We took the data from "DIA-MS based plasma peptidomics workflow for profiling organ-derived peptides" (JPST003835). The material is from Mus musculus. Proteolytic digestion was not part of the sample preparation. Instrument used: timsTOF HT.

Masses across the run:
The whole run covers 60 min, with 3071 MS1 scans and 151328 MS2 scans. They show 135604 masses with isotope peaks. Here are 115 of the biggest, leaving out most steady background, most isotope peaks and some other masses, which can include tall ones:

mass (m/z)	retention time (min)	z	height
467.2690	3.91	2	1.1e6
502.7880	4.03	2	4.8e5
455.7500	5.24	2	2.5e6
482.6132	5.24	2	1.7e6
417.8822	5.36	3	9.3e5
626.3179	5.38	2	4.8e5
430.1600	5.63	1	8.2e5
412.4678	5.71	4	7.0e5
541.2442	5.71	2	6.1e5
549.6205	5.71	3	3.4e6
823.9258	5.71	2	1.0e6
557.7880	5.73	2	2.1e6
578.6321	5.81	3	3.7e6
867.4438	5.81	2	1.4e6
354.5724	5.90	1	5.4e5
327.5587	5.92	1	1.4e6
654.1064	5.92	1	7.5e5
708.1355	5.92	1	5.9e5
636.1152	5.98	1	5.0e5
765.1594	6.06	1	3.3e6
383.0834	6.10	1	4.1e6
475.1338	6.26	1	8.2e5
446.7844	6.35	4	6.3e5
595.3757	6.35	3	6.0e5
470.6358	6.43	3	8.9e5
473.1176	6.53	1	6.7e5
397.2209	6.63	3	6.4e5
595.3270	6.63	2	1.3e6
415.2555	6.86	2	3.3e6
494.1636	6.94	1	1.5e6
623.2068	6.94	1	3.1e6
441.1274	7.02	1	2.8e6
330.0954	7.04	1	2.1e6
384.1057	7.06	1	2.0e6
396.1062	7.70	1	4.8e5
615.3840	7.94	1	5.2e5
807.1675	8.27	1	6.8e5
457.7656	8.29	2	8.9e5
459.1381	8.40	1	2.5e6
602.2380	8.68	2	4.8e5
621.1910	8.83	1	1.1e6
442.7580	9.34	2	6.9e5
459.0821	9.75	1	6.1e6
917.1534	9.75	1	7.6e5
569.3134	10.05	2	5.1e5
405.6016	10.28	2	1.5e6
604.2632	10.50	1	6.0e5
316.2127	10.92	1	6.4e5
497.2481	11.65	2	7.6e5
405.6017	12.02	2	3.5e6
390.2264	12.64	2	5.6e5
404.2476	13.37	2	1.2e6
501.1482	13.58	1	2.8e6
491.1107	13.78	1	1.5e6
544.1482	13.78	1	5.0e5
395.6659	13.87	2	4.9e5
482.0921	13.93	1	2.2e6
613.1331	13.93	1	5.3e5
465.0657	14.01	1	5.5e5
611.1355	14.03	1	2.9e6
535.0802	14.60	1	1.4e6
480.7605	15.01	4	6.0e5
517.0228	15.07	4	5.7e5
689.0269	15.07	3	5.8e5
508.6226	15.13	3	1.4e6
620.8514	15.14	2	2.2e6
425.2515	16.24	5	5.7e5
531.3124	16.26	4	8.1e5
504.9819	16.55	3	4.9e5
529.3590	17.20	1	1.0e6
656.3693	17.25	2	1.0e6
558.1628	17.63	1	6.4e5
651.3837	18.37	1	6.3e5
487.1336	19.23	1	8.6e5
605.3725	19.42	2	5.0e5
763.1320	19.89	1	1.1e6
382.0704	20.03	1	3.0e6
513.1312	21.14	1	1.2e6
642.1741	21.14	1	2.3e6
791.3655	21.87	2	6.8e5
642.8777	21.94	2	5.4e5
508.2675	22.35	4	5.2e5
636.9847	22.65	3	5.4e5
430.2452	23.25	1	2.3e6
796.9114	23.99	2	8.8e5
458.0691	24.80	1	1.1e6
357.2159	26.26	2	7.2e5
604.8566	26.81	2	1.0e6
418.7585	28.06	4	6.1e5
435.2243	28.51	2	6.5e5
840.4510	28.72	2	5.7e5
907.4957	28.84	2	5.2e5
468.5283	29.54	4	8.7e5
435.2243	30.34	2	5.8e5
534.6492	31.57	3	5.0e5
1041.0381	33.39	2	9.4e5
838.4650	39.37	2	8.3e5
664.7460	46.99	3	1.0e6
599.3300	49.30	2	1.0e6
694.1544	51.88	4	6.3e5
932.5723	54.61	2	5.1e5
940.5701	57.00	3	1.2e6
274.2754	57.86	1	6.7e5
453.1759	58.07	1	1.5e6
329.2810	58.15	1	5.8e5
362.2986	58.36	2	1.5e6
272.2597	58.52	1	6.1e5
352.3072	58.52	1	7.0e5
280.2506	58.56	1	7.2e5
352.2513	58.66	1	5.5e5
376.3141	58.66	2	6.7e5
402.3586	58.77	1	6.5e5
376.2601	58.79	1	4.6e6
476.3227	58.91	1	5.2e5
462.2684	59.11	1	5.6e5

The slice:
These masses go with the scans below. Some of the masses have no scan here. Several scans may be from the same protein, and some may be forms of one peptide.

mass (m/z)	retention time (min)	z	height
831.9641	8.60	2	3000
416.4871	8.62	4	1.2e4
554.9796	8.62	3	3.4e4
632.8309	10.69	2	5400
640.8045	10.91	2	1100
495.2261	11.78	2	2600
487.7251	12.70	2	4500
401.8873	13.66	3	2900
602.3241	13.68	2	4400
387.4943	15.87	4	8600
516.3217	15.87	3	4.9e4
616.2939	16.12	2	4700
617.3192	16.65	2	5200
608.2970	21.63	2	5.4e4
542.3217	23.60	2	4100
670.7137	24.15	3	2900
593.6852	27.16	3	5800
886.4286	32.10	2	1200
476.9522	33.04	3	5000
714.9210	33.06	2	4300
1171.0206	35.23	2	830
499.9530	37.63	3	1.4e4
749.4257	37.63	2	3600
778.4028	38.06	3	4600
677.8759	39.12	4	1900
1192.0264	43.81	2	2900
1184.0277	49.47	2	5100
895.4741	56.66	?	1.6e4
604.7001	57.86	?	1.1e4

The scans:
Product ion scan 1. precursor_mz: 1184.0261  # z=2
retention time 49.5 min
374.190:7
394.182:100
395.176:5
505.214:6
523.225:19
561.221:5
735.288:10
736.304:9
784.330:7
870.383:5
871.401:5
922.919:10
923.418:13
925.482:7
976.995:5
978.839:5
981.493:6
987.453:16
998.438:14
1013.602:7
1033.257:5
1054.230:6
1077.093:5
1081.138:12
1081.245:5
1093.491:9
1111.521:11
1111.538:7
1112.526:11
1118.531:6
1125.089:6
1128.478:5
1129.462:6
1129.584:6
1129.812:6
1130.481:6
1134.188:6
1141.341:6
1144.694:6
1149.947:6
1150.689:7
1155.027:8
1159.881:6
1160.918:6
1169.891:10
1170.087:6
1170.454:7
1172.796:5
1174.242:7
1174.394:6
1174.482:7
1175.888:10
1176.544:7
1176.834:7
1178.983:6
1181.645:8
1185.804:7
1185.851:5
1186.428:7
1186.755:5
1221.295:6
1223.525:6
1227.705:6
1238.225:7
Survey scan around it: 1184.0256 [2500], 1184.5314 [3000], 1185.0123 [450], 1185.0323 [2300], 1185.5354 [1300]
Interpretation: (+42.01)-MNFSGKYQLQSQENFEPFM, probability 90%
Source protein: Fatty acid-binding protein, liver (Fabp1, P12710)
Peak labels: 394.18: y3, 523.23: y4, 987.45: b16^2+, 998.44: b8, 923.42: y15^2+, 1112.53: b9 M+1, 1111.52: b9, 922.92: b15^2+, 784.33: y6, 505.21: y4-H2O, 870.38: b7, 1128.48: y9, 561.22: b5-H2O

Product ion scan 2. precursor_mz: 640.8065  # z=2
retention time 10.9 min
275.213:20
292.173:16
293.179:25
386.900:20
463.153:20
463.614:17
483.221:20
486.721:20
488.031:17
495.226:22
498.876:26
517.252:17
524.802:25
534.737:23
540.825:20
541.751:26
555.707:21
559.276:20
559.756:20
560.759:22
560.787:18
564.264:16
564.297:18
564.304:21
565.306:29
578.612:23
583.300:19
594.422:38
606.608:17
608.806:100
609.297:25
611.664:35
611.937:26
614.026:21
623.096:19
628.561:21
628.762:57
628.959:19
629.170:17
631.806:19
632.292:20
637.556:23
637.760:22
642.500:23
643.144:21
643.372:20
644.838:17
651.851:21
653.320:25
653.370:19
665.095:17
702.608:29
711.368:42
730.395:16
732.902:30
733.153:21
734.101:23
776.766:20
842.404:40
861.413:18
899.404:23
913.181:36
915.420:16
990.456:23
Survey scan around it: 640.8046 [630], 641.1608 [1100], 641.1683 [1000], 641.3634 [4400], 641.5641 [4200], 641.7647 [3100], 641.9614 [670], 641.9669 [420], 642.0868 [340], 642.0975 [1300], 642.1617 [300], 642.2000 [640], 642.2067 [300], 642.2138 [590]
Interpretation: YKM(+15.99)MFVKSSGS, probability 85%
Source protein: Small acidic protein (Smap, Q9R0P4)
Peak labels: 608.81: prec-CH4SO^2+, 711.37: y7, 842.40: y8, 495.23: y9^2+, 559.28: y10^2+, 486.72: y9-NH3^2+, 632.29: prec-NH3^2+, 631.81: prec-H2O^2+, 564.30: y6

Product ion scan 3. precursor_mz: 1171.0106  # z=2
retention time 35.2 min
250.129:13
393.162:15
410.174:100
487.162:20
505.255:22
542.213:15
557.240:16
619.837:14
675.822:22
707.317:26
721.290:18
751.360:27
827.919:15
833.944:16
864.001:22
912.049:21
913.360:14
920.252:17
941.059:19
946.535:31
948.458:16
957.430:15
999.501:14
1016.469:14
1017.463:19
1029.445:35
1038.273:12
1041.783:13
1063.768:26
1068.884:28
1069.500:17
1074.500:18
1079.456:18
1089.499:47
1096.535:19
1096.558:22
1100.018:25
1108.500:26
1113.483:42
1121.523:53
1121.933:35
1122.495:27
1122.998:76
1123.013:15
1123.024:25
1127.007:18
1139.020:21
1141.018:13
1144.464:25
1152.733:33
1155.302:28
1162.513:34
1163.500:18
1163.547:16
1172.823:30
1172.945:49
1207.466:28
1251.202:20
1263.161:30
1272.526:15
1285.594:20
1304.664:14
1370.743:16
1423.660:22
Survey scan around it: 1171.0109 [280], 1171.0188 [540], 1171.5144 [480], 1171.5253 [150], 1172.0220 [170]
Interpretation: MNFSGKYQLQSQENFEPFM(+15.99), probability 60%
Source protein: Fatty acid-binding protein, liver (Fabp1, P12710), if the peptide is right
Peak labels: 410.17: y3, 1162.51: prec-NH3^2+, 1144.46: y9, 1139.02: prec-CH4SO^2+, 1069.50: b9, 957.43: b16-H2O^2+, 393.16: b3, 1272.53: y10

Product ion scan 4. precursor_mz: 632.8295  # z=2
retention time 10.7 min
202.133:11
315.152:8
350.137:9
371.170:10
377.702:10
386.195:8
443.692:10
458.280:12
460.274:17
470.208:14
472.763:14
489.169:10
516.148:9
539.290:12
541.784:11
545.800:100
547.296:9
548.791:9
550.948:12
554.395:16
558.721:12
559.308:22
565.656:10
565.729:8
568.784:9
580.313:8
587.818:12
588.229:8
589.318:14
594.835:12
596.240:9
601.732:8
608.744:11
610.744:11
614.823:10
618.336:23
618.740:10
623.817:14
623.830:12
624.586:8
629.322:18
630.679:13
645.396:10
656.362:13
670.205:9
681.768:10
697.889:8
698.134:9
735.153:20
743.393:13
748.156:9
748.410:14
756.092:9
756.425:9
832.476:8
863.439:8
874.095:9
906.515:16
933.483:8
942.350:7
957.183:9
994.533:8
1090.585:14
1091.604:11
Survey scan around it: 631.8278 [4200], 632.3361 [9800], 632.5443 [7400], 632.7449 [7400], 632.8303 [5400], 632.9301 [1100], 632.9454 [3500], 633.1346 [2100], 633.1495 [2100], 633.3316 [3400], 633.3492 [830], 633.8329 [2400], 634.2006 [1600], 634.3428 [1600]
Interpretation: SSPSFNGKKALE, probability 99%
Source protein: Medium-chain acyl-CoA ligase ACSF2, mitochondrial (Acsf2, Q8VCW8)
Peak labels: 545.80: y10^2+, 559.31: b11^2+, 460.27: y4, 906.52: y8, 589.32: y11^2+, 1090.59: y10, 623.83: prec-H2O^2+, 645.40: y6, 933.48: b9, 580.31: y11-H2O^2+

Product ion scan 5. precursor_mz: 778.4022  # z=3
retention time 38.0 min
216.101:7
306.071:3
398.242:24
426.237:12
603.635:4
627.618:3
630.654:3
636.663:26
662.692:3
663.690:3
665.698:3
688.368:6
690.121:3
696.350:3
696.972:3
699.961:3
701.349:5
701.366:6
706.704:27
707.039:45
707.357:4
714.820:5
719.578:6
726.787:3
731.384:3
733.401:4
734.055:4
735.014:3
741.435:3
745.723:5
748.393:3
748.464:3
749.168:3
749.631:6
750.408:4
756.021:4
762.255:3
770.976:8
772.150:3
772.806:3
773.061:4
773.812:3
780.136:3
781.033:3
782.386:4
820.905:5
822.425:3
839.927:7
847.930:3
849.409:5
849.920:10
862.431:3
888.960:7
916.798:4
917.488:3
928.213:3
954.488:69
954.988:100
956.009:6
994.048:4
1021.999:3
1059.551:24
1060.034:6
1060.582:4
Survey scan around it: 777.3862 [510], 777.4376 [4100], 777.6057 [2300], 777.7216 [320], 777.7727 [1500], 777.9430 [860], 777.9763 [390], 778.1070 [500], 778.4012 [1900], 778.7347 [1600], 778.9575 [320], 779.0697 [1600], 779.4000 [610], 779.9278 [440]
Interpretation: TNPLPIGGLSYIQGHTDSHLVN, probability 60%
Source protein: Medium-chain acyl-CoA ligase ACSF2, mitochondrial (Acsf2, Q8VCW8), if the peptide is right
Peak labels: 954.99: y18^2+ M+1, 954.49: y18^2+, 707.04: y20^3+ M+1, 706.70: y20^3+, 398.24: a4, 1059.55: y20^2+, 426.24: b4, 216.10: b2, 820.91: y15^2+, 849.41: y16^2+, 733.40: b8-NH3, 750.41: b8

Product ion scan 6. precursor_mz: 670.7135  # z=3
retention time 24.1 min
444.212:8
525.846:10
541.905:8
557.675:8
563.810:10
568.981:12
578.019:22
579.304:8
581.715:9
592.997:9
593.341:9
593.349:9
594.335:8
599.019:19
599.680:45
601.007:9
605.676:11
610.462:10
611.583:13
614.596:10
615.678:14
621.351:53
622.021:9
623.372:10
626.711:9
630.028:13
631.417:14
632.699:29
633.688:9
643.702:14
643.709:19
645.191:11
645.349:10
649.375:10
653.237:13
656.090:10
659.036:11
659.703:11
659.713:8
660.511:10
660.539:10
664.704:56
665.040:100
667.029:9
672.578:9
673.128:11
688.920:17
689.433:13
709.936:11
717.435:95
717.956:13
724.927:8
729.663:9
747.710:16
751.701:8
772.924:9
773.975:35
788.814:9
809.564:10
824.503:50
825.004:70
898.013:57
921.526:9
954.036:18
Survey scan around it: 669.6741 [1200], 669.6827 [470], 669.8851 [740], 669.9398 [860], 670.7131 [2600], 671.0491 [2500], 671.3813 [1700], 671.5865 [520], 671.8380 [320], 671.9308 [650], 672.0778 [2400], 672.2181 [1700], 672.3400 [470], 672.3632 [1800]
Interpretation: NTM(+15.99)TLGDIVYKRVSKRI, probability 90%
Source protein: Fatty acid-binding protein, liver (Fabp1, P12710)
Peak labels: 665.04: prec-NH3^3+, 717.44: y12^2+, 825.00: y14^2+ M+1, 898.01: y15^2+, 664.70: prec-H2O^3+, 824.50: y14^2+, 773.98: y13^2+, 632.70: y16^3+, 688.92: y11^2+, 631.42: y10^2+, 649.38: prec-CH4SO^3+

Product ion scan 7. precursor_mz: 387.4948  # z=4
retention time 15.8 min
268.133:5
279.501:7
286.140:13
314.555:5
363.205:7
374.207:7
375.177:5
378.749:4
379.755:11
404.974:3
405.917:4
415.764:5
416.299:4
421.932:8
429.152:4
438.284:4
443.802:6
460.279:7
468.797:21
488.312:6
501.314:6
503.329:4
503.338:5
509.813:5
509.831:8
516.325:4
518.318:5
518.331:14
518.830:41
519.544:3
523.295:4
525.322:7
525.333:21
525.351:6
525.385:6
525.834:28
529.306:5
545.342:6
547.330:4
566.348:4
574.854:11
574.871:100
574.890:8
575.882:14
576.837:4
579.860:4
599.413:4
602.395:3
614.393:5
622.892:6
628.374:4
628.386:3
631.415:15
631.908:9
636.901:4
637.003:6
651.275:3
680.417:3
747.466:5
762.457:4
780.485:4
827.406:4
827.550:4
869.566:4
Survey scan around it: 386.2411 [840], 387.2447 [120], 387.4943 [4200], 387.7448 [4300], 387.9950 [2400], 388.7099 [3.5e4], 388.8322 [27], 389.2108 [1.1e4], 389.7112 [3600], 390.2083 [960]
Interpretation: LGDIVYKRVSKRI, probability 99%
Source protein: Fatty acid-binding protein, liver (Fabp1, P12710)
Peak labels: 574.87: y9^2+, 525.33: y8^2+, 631.42: y10^2+, 286.14: b3, 379.76: y6^2+, 622.89: y10-NH3^2+, 443.80: y7^2+, 268.13: b3-H2O, 566.35: y9-NH3^2+, 416.30: y3, 516.33: y8-H2O^2+, 869.57: y7-NH3, 503.33: y4, 602.40: y5, 680.42: y11-NH3^2+

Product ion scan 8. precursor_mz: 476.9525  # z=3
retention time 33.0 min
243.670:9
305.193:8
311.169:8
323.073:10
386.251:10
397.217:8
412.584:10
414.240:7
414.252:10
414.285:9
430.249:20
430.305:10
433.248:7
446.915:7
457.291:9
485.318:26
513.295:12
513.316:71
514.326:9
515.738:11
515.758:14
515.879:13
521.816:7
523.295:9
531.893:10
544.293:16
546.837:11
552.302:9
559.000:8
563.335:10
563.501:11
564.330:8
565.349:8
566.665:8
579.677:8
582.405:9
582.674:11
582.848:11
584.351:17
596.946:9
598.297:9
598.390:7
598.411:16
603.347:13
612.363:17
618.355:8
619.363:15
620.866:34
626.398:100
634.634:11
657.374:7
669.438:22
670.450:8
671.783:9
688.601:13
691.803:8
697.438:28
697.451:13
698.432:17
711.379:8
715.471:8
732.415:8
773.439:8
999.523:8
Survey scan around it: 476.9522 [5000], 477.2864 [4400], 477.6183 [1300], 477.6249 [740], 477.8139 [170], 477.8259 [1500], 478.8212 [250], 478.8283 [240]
Interpretation: AVRSVLANGMKLLG, probability 99%
Source protein: Probable arginine--tRNA ligase, mitochondrial (Rars2, Q3U186)
Peak labels: 626.40: b6, 513.32: b5, 620.87: b12^2+, 697.44: b7, 485.32: a5, 669.44: a7, 430.25: internal GMKL, 430.31: y4, 386.25: a4, 732.42: y7, 397.22: b4-NH3, 999.52: b10, 564.33: b11^2+, 305.19: b6-NH3^2+, 618.36: y6, 414.24: b4

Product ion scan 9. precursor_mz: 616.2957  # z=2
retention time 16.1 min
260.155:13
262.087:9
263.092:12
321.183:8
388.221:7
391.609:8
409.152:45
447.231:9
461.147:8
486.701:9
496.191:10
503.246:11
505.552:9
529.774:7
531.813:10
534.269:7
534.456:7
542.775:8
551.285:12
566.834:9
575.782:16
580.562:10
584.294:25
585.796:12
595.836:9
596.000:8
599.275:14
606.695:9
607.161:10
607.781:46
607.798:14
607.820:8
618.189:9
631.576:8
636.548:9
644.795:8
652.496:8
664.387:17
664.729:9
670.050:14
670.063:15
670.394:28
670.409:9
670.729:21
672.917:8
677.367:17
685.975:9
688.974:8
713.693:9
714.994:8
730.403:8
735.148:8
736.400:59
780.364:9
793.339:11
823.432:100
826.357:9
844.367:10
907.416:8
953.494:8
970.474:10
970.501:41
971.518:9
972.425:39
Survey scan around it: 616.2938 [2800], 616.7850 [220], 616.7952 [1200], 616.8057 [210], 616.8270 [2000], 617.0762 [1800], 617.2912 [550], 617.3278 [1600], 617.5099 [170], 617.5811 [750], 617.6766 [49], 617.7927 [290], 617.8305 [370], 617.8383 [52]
Interpretation: M(+15.99)NFSGKYQLQ, probability 99%
Source protein: Fatty acid-binding protein, liver (Fabp1, P12710)
Peak labels: 823.43: y7, 736.40: y6, 607.78: prec-NH3^2+, 409.15: b3, 970.50: y8, 972.43: b8, 584.29: prec-CH4SO^2+, 551.29: y4, 844.37: b7, 496.19: b4, 262.09: b2, 780.36: b7-CH4SO, 826.36: b7-H2O, 542.78: y9^2+, 388.22: y3

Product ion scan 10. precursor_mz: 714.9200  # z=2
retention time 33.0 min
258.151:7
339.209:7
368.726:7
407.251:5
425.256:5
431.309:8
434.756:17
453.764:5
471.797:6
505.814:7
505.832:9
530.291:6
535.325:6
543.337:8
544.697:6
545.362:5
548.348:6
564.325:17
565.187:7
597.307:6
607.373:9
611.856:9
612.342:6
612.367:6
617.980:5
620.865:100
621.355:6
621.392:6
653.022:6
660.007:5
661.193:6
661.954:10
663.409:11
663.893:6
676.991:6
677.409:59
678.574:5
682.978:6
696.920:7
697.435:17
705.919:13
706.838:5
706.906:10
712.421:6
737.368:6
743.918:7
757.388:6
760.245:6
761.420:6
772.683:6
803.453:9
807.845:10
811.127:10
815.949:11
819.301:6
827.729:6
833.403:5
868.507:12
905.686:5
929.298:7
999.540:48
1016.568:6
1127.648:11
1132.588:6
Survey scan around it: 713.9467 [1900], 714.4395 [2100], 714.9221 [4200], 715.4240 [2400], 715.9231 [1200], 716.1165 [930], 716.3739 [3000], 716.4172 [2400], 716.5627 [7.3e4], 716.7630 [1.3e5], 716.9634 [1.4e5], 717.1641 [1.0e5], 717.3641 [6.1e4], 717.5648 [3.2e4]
The same neutral mass as scan 8, in a different charge state and at about the same time. The peaks in common include scan 8's b7, b10, b11^2+ and b12^2+.
Interpretation: AVRSVLANGMKLLG, probability 99%
Source protein: Probable arginine--tRNA ligase, mitochondrial (Rars2, Q3U186)
Peak labels: 620.87: b12^2+, 677.41: b13^2+, 999.54: b10, 697.44: b7, 434.76: b9^2+, 564.33: b11^2+, 705.92: prec-H2O^2+, 868.51: b9, 1127.65: b11, 803.45: y8, 611.86: b12-H2O^2+, 612.34: b12-NH3^2+, 621.36: y12-NH3^2+

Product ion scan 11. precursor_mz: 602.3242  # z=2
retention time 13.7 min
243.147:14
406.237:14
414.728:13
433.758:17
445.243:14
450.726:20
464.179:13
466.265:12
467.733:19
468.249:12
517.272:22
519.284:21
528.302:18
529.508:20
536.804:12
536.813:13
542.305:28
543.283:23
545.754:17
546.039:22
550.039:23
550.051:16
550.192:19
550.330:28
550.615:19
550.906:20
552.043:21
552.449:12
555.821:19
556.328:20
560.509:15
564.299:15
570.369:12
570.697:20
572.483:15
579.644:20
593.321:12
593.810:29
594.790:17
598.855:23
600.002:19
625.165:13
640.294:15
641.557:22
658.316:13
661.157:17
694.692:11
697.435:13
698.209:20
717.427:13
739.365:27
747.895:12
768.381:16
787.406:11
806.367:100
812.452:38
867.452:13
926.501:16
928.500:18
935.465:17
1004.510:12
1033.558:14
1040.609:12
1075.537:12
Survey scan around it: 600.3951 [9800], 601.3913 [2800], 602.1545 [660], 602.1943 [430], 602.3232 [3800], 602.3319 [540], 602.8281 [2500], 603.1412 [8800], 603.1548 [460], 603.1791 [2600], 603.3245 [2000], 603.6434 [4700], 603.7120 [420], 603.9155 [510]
Interpretation: AVVKLEGDNKM, probability 99%
Source protein: Fatty acid-binding protein, liver (Fabp1, P12710)
Peak labels: 806.37: y7, 812.45: b8, 593.81: prec-NH3^2+, 517.27: y9^2+, 519.28: b10-NH3^2+, 467.73: y8^2+, 926.50: b9, 697.44: b7, 593.32: prec-H2O^2+

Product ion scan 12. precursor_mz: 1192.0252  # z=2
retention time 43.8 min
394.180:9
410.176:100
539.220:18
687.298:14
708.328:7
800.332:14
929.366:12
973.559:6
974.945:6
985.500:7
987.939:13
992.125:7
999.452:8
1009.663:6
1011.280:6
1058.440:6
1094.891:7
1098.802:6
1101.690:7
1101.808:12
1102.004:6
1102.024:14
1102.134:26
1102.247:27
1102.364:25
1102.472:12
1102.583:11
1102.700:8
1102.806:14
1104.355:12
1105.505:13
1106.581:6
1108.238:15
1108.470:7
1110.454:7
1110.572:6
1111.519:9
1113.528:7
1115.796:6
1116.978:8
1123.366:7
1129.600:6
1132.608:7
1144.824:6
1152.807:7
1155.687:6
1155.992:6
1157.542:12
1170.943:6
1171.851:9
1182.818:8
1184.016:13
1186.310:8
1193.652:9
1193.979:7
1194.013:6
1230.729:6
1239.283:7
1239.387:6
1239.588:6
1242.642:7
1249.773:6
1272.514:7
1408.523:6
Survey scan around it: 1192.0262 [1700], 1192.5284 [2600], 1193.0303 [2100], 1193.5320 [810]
Compared with scan 1, this peptide measures about 16.00 Da heavier. The peaks in common include that scan's b9. Shifted by that mass: scan 1's y3 to 410.18, y4 to 539.22, y6 to 800.33.
Interpretation: (+42.01)-MNFSGKYQLQSQENFEPFM(+15.99), probability 90%
Source protein: Fatty acid-binding protein, liver (Fabp1, P12710)
Peak labels: 410.18: y3, 539.22: y4, 800.33: y6, 1105.51: y18^2+, 929.37: y7, 1111.52: b9, 1272.51: y10, 1239.59: b10, 974.95: y16^2+

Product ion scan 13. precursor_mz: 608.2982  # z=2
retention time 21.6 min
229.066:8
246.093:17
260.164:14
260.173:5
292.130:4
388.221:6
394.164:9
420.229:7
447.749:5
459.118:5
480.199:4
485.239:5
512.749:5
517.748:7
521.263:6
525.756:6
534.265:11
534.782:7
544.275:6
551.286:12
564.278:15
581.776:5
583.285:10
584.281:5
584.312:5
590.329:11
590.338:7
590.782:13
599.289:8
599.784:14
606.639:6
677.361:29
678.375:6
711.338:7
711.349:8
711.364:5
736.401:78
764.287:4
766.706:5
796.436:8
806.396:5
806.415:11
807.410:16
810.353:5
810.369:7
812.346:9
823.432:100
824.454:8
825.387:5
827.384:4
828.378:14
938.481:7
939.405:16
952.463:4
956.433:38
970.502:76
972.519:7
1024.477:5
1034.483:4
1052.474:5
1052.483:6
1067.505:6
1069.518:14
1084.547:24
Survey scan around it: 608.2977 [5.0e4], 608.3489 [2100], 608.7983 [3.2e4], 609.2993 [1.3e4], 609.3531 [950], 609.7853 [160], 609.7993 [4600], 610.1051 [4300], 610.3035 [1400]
Relative to scan 9, this peptide measures about 16.00 Da lighter. The peaks in common include that scan's y3, y4, y6, y7 and y8. Moved by the same mass: that scan's b2 to 246.09, b4 to 480.20, b7 to 828.38, b8 to 956.43.
Interpretation: MNFSGKYQLQ, probability 99%
Source protein: Fatty acid-binding protein, liver (Fabp1, P12710)
Peak labels: 823.43: y7, 736.40: y6, 970.50: y8, 956.43: b8, 1084.55: y9, 246.09: b2, 939.41: b8-NH3, 599.78: prec-NH3^2+, 828.38: b7, 260.16: y2, 1069.52: b9, 551.29: y4, 534.27: y4-NH3, 599.29: prec-H2O^2+, 229.07: b2-NH3, 420.23: internal KYQ, 1052.48: b9-NH3, 388.22: y3, 810.35: b7-H2O, 292.13: internal YQ, 480.20: b4

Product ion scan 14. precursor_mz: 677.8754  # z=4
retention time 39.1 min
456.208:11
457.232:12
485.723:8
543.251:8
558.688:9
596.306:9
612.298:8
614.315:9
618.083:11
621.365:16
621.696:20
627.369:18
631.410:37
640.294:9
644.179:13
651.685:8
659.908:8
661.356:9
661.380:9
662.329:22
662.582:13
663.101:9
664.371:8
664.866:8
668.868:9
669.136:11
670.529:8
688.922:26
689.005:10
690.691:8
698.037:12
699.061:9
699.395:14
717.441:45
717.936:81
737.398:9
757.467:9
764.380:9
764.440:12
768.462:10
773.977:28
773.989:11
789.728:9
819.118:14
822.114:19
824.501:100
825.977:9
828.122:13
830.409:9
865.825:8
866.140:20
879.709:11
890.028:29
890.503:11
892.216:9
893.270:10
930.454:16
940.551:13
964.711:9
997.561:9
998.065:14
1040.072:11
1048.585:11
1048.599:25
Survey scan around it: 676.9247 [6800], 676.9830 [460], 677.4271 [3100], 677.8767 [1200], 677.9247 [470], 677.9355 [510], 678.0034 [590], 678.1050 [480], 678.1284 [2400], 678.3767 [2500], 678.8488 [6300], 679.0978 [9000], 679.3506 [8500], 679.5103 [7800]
Compared with scan 6, this peptide measures about 698.35 Da heavier. Recurring here: that scan's y10^2+, y11^2+, y12^2+, y13^2+ and y14^2+.
Interpretation: LNGDTITNTMTLGDIVYKRVSKRI, probability 90%
Source protein: Fatty acid-binding protein, liver (Fabp1, P12710)
Peak labels: 824.50: y14^2+, 717.44: y12^2+, 631.41: y10^2+, 890.03: y15^2+, 773.98: y13^2+, 688.92: y11^2+, 627.37: y16^3+, 930.45: b9, 699.40: y18^3+ M+1, 998.07: y17^2+ M+1, 940.55: y16^2+, 596.31: b6-H2O, 614.32: b6, 699.06: y18^3+, 997.56: y17^2+

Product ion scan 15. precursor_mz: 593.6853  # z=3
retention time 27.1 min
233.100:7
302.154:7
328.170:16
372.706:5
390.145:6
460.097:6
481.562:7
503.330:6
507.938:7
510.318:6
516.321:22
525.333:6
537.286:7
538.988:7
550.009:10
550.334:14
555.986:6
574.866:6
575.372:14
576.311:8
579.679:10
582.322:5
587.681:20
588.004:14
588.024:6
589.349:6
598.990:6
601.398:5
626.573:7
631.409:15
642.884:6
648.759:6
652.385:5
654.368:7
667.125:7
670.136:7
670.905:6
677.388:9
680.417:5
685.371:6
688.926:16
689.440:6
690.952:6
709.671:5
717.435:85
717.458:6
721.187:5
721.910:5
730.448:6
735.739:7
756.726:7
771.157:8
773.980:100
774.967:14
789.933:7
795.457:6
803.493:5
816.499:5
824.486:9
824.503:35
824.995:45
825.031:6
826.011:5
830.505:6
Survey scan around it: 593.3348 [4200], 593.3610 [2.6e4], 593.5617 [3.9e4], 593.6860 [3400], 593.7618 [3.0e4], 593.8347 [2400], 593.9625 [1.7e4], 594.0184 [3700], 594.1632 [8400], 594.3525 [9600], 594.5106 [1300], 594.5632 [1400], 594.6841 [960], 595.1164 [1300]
Relative to scan 7, this peptide measures about 232.08 Da heavier. The peaks in common include scan 7's y4, y8^2+, y9^2+ and y10^2+.
Interpretation: MTLGDIVYKRVSKRI, probability 99%
Source protein: Fatty acid-binding protein, liver (Fabp1, P12710)
Peak labels: 773.98: y13^2+, 717.44: y12^2+, 824.50: y14^2+, 516.32: y8-H2O^2+, 587.68: prec-H2O^3+, 688.93: y11^2+, 328.17: b3-H2O, 631.41: y10^2+, 588.00: prec-NH3^3+, 824.49: b14^2+, 503.33: y4, 574.87: y9^2+, 525.33: y8^2+, 680.42: y11-NH3^2+

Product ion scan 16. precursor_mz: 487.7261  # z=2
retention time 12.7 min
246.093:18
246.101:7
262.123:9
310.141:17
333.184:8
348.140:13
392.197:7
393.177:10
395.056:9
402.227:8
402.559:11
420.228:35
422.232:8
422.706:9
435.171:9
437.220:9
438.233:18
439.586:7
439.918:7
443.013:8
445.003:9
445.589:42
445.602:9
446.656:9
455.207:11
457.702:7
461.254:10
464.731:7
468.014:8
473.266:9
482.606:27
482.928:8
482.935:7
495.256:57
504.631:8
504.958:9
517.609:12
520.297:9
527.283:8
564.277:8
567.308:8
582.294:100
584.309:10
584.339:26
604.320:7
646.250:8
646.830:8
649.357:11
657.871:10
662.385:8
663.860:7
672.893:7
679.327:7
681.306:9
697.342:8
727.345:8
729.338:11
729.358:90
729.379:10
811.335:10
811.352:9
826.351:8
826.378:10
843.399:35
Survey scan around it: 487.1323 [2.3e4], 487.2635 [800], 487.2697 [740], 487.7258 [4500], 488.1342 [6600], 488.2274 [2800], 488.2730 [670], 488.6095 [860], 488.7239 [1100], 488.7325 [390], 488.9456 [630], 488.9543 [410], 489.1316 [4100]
Compared with scan 13, this peptide measures about 241.14 Da lighter. Recurring here: scan 13's b2. Moved by the same mass: scan 13's y4 to 310.14 (y2 here), y6 to 495.26 (y4 here), y7 to 582.29 (y5 here), y8 to 729.36 (y6 here), y9 to 843.40 (y7 here).
Interpretation: MNFSGKYQ, probability 99%
Source protein: Fatty acid-binding protein, liver (Fabp1, P12710)
Peak labels: 582.29: y5, 729.36: y6, 495.26: y4, 843.40: y7, 420.23: y3-H2O, 438.23: y3, 246.09: b2, 310.14: y2, 826.38: y7-NH3, 811.35: b7-NH3, 564.28: y5-H2O

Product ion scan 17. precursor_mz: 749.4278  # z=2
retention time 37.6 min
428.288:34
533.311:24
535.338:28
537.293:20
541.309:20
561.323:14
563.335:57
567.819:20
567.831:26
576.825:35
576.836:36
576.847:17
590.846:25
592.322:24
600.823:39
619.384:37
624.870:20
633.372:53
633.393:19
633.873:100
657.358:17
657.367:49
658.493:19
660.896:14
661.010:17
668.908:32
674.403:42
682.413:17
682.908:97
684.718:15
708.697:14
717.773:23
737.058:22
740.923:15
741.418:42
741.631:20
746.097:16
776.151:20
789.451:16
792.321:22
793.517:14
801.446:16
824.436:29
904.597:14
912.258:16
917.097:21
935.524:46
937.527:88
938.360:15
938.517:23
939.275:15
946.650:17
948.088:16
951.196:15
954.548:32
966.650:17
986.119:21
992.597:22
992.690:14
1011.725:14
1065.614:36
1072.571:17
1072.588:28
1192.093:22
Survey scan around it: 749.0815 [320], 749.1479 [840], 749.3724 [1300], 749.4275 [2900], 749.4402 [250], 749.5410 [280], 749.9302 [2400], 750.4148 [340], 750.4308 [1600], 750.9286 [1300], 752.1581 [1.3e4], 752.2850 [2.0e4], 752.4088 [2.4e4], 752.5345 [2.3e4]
Interpretation: AILQHFNLKSLVD, probability 99%
Source protein: Cytochrome P450 2E1 (Cyp2e1, Q05421)
Peak labels: 682.91: b12^2+, 937.53: b8, 563.34: b5, 633.37: b11^2+, 657.37: y11^2+, 935.52: y8, 674.40: y6, 600.82: y10^2+, 1065.61: b9, 576.83: b10^2+, 428.29: internal KSLV, 824.44: b7, 535.34: a5, 533.31: b9^2+, 567.82: b10-H2O^2+, 624.87: b11-NH3^2+, 1072.57: y9, 740.92: prec-NH3^2+, 561.32: y5

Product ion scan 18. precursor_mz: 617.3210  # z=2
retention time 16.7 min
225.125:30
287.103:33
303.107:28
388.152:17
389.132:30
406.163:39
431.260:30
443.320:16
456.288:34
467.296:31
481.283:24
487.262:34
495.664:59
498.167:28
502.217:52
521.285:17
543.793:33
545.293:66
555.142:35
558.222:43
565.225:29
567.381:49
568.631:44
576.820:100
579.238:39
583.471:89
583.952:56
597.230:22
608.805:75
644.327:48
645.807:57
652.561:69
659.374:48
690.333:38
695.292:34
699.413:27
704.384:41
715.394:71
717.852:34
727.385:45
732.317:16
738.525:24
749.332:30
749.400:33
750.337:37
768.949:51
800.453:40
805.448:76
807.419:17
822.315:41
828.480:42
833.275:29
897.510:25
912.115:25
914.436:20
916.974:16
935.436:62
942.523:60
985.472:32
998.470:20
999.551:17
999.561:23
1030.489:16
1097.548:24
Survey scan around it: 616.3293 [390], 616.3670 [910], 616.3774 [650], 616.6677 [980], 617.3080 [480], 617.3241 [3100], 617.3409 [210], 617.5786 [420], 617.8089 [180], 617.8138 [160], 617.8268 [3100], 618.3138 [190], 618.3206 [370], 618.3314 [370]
Interpretation: GIKSVTELNGDT, probability 99%
Source protein: Fatty acid-binding protein, liver (Fabp1, P12710)
Peak labels: 608.81: prec-NH3^2+, 715.39: b7, 935.44: y9, 942.52: b9, 502.22: y5-NH3, 828.48: b8, 406.16: y4, 467.30: b5-H2O, 749.33: y7, 389.13: y4-NH3, 1097.55: b11-NH3, 388.15: y4-H2O, 999.55: b10, 732.32: y7-NH3

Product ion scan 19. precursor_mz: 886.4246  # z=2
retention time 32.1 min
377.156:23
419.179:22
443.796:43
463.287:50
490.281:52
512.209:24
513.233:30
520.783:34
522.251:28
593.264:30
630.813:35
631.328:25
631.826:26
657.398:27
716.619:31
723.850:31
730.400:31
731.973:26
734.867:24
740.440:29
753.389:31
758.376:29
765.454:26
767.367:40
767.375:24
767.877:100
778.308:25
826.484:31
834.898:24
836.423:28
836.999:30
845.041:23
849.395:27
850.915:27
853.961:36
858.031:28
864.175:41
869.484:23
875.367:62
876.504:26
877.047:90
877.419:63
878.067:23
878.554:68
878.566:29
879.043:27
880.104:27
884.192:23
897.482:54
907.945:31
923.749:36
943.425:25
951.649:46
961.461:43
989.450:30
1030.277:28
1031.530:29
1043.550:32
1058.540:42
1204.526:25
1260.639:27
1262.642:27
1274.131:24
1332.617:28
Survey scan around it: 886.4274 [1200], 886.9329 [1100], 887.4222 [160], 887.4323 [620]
Interpretation: (+42.01)-AAAVGRDTLPEHWSYG, probability 90%
Source protein: Pleckstrin homology domain-containing family A member 7 (Plekha7, Q3UIL6)
Peak labels: 877.42: prec-H2O^2+, 875.37: y7, 897.48: b9, 767.37: b8-NH3, 630.81: b12^2+, 723.85: b13^2+, 758.38: b14-H2O^2+, 1260.64: b12, 778.31: y6, 1204.53: y10, 512.21: y4, 767.38: b14^2+, 869.48: a9

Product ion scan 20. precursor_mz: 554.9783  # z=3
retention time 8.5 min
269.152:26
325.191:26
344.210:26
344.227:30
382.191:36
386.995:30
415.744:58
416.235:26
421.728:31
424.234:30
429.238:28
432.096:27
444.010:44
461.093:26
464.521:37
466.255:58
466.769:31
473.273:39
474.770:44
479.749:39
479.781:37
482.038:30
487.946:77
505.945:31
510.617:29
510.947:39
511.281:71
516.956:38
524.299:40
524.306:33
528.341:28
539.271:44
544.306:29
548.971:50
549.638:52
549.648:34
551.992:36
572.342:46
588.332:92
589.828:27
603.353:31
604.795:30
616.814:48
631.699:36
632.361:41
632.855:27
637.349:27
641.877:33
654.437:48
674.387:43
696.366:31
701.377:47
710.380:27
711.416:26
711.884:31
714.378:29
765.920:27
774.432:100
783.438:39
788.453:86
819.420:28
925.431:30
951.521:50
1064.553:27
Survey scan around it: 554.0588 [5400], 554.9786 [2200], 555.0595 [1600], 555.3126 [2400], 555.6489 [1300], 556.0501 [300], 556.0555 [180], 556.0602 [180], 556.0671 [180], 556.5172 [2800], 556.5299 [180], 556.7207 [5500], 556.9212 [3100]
Interpretation: QKRADLYTVESKKP, probability 90%
Source protein: Omega-amidase NIT2 (Nit2, Q9JHW2)
Peak labels: 774.43: b13^2+, 588.33: y5, 788.45: y7, 548.97: prec-H2O^3+, 951.52: y8, 701.38: b12-H2O^2+, 524.30: y9-NH3^2+, 473.27: internal ESKK, 344.23: internal SKK, 429.24: b7-H2O^2+, 710.38: b12^2+, 765.92: b13-NH3^2+, 344.21: y6^2+

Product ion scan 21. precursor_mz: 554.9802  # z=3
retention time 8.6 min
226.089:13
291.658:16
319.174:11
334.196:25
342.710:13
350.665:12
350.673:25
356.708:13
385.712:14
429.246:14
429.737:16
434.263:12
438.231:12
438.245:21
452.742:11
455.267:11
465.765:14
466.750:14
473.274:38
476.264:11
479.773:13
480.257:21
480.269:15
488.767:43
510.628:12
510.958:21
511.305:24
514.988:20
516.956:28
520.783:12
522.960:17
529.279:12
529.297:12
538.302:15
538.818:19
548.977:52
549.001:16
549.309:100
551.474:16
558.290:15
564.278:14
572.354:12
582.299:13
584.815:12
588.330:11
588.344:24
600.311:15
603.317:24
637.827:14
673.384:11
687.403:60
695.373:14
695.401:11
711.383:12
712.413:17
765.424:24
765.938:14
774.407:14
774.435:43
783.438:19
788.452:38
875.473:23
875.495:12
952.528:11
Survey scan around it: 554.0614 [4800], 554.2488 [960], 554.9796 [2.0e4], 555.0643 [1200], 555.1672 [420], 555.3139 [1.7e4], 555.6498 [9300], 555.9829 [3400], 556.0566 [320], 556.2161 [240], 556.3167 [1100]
Same precursor as scan 20 and at about the same time. The peaks in common include that scan's b13^2+, y5 and y7.
Interpretation: QKRADLYTVESKKP, probability 90%
Source protein: Omega-amidase NIT2 (Nit2, Q9JHW2)
Peak labels: 549.31: prec-NH3^3+, 687.40: y6, 548.98: prec-H2O^3+, 488.77: b8^2+, 774.44: b13^2+, 473.27: internal ESKK, 788.45: y7, 765.42: b13-H2O^2+, 875.47: b7, 438.25: b7^2+, 480.26: b8-NH3^2+, 712.41: b6, 291.66: b5-NH3^2+, 538.30: b9^2+, 637.83: b11-NH3^2+, 695.37: b6-NH3, 356.71: b6^2+, 582.30: b5-NH3, 529.30: b9-H2O^2+, 588.33: y5, 476.26: y8^2+

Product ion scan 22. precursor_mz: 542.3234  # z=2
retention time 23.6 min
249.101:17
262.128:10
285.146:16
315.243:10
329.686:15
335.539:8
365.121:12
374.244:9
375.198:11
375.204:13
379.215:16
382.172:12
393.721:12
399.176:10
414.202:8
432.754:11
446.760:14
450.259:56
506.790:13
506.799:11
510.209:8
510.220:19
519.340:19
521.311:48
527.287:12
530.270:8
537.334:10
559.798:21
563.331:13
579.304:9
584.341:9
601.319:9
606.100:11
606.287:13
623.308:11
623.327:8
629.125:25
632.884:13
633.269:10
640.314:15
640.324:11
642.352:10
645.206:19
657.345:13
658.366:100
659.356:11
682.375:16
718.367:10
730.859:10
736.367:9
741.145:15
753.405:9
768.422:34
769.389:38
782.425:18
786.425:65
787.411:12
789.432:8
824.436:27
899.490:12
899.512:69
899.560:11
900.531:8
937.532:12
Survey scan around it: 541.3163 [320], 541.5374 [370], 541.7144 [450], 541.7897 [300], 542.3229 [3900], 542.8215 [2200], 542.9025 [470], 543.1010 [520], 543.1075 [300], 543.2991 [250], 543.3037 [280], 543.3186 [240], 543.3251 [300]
Relative to scan 17, this peptide measures about 414.21 Da lighter. Shared peaks include scan 17's b5, b7 and b8. Moved by the same mass, divided by the ion's charge: that scan's y8 to 521.31 (y4 here), y9 to 658.37 (y5 here), y10^2+ to 393.72 (y6^2+ here), y11^2+ to 450.26 (y7^2+ here).
Interpretation: AILQHFNLK, probability 99%
Source protein: Cytochrome P450 2E1 (Cyp2e1, Q05421)
Peak labels: 658.37: y5, 899.51: y7, 786.43: y6, 450.26: y7^2+, 521.31: y4, 769.39: y6-NH3, 824.44: b7, 329.69: y5^2+, 375.20: internal FNL, 563.33: b5, 937.53: b8, 393.72: y6^2+, 506.80: y8^2+, 399.18: internal HFN, 374.24: y3

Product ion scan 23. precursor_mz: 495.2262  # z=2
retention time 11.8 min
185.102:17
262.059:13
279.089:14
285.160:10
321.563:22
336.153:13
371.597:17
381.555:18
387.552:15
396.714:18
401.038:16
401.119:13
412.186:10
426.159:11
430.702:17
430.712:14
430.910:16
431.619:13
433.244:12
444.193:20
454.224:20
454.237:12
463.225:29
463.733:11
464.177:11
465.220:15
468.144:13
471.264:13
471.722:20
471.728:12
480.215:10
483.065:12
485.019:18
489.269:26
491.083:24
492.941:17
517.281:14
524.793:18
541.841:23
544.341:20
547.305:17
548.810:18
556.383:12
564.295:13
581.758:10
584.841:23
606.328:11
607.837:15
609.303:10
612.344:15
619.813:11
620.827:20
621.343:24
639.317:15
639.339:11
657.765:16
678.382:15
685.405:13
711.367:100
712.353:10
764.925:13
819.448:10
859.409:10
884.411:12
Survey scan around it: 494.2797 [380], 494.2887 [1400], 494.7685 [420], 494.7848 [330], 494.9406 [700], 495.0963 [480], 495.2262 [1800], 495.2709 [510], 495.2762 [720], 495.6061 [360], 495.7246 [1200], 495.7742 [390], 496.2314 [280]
Interpretation: MM(+15.99)FVKSSGS, probability 55% / M(+15.99)MFVKSSGS, probability 35%
The site of the modification is ambiguous.
Source protein: Small acidic protein (Smap, Q9R0P4)
Peak labels, assuming the first: 711.37: y7, 463.23: prec-CH4SO^2+, 564.30: y6, 884.41: b8, 426.16: b3

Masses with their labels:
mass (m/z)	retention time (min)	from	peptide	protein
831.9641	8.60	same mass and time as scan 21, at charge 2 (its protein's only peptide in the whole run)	QKRADLYTVESKKP	Nit2 (rests on one peptide)
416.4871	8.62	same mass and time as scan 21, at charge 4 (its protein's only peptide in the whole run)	QKRADLYTVESKKP	Nit2 (rests on one peptide)
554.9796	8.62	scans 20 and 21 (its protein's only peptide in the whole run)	QKRADLYTVESKKP	Nit2 (rests on one peptide)
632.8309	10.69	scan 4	SSPSFNGKKALE	Acsf2
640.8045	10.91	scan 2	YKM(+15.99)MFVKSSGS	Smap
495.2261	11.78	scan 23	MM(+15.99)FVKSSGS (site uncertain)	Smap
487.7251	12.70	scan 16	MNFSGKYQ	Fabp1
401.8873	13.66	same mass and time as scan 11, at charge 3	AVVKLEGDNKM	Fabp1
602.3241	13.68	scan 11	AVVKLEGDNKM	Fabp1
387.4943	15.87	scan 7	LGDIVYKRVSKRI	Fabp1
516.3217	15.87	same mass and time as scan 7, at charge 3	LGDIVYKRVSKRI	Fabp1
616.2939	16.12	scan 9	M(+15.99)NFSGKYQLQ	Fabp1
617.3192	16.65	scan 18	GIKSVTELNGDT	Fabp1
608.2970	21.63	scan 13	MNFSGKYQLQ	Fabp1
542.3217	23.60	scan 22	AILQHFNLK	Cyp2e1
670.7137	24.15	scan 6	NTM(+15.99)TLGDIVYKRVSKRI	Fabp1
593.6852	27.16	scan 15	MTLGDIVYKRVSKRI	Fabp1
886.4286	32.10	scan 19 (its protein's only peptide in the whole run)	(+42.01)-AAAVGRDTLPEHWSYG	Plekha7 (rests on one peptide)
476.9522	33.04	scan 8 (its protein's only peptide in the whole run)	AVRSVLANGMKLLG	Rars2 (rests on one peptide)
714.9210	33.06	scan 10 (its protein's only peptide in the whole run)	AVRSVLANGMKLLG	Rars2 (rests on one peptide)
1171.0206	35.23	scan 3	MNFSGKYQLQSQENFEPFM(+15.99) (uncertain)	Fabp1, if the peptide is right
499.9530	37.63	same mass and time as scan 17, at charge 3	AILQHFNLKSLVD	Cyp2e1
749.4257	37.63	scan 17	AILQHFNLKSLVD	Cyp2e1
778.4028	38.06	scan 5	TNPLPIGGLSYIQGHTDSHLVN (uncertain)	Acsf2, if the peptide is right
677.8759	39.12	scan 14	LNGDTITNTMTLGDIVYKRVSKRI	Fabp1
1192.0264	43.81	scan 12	(+42.01)-MNFSGKYQLQSQENFEPFM(+15.99)	Fabp1
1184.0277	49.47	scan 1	(+42.01)-MNFSGKYQLQSQENFEPFM	Fabp1
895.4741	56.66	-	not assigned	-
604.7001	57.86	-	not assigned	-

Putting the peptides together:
- Scans 1, 6, 7, 9, 11, 12, 13, 14, 15, 16 and 18: 9 peptides of Fatty acid-binding protein, liver (Fabp1, P12710). These scans cover residues 1-19, 81-91 and 97-127 of its 127 residues. Scan 3 may belong here too.
- Scans 2 and 23: 2 peptides of Small acidic protein (Smap, Q9R0P4). These scans cover residues 171-181 of its 181 residues.
- Scans 17 and 22: 2 peptides of Cytochrome P450 2E1 (Cyp2e1, Q05421). These scans cover residues 453-465 of its 493 residues.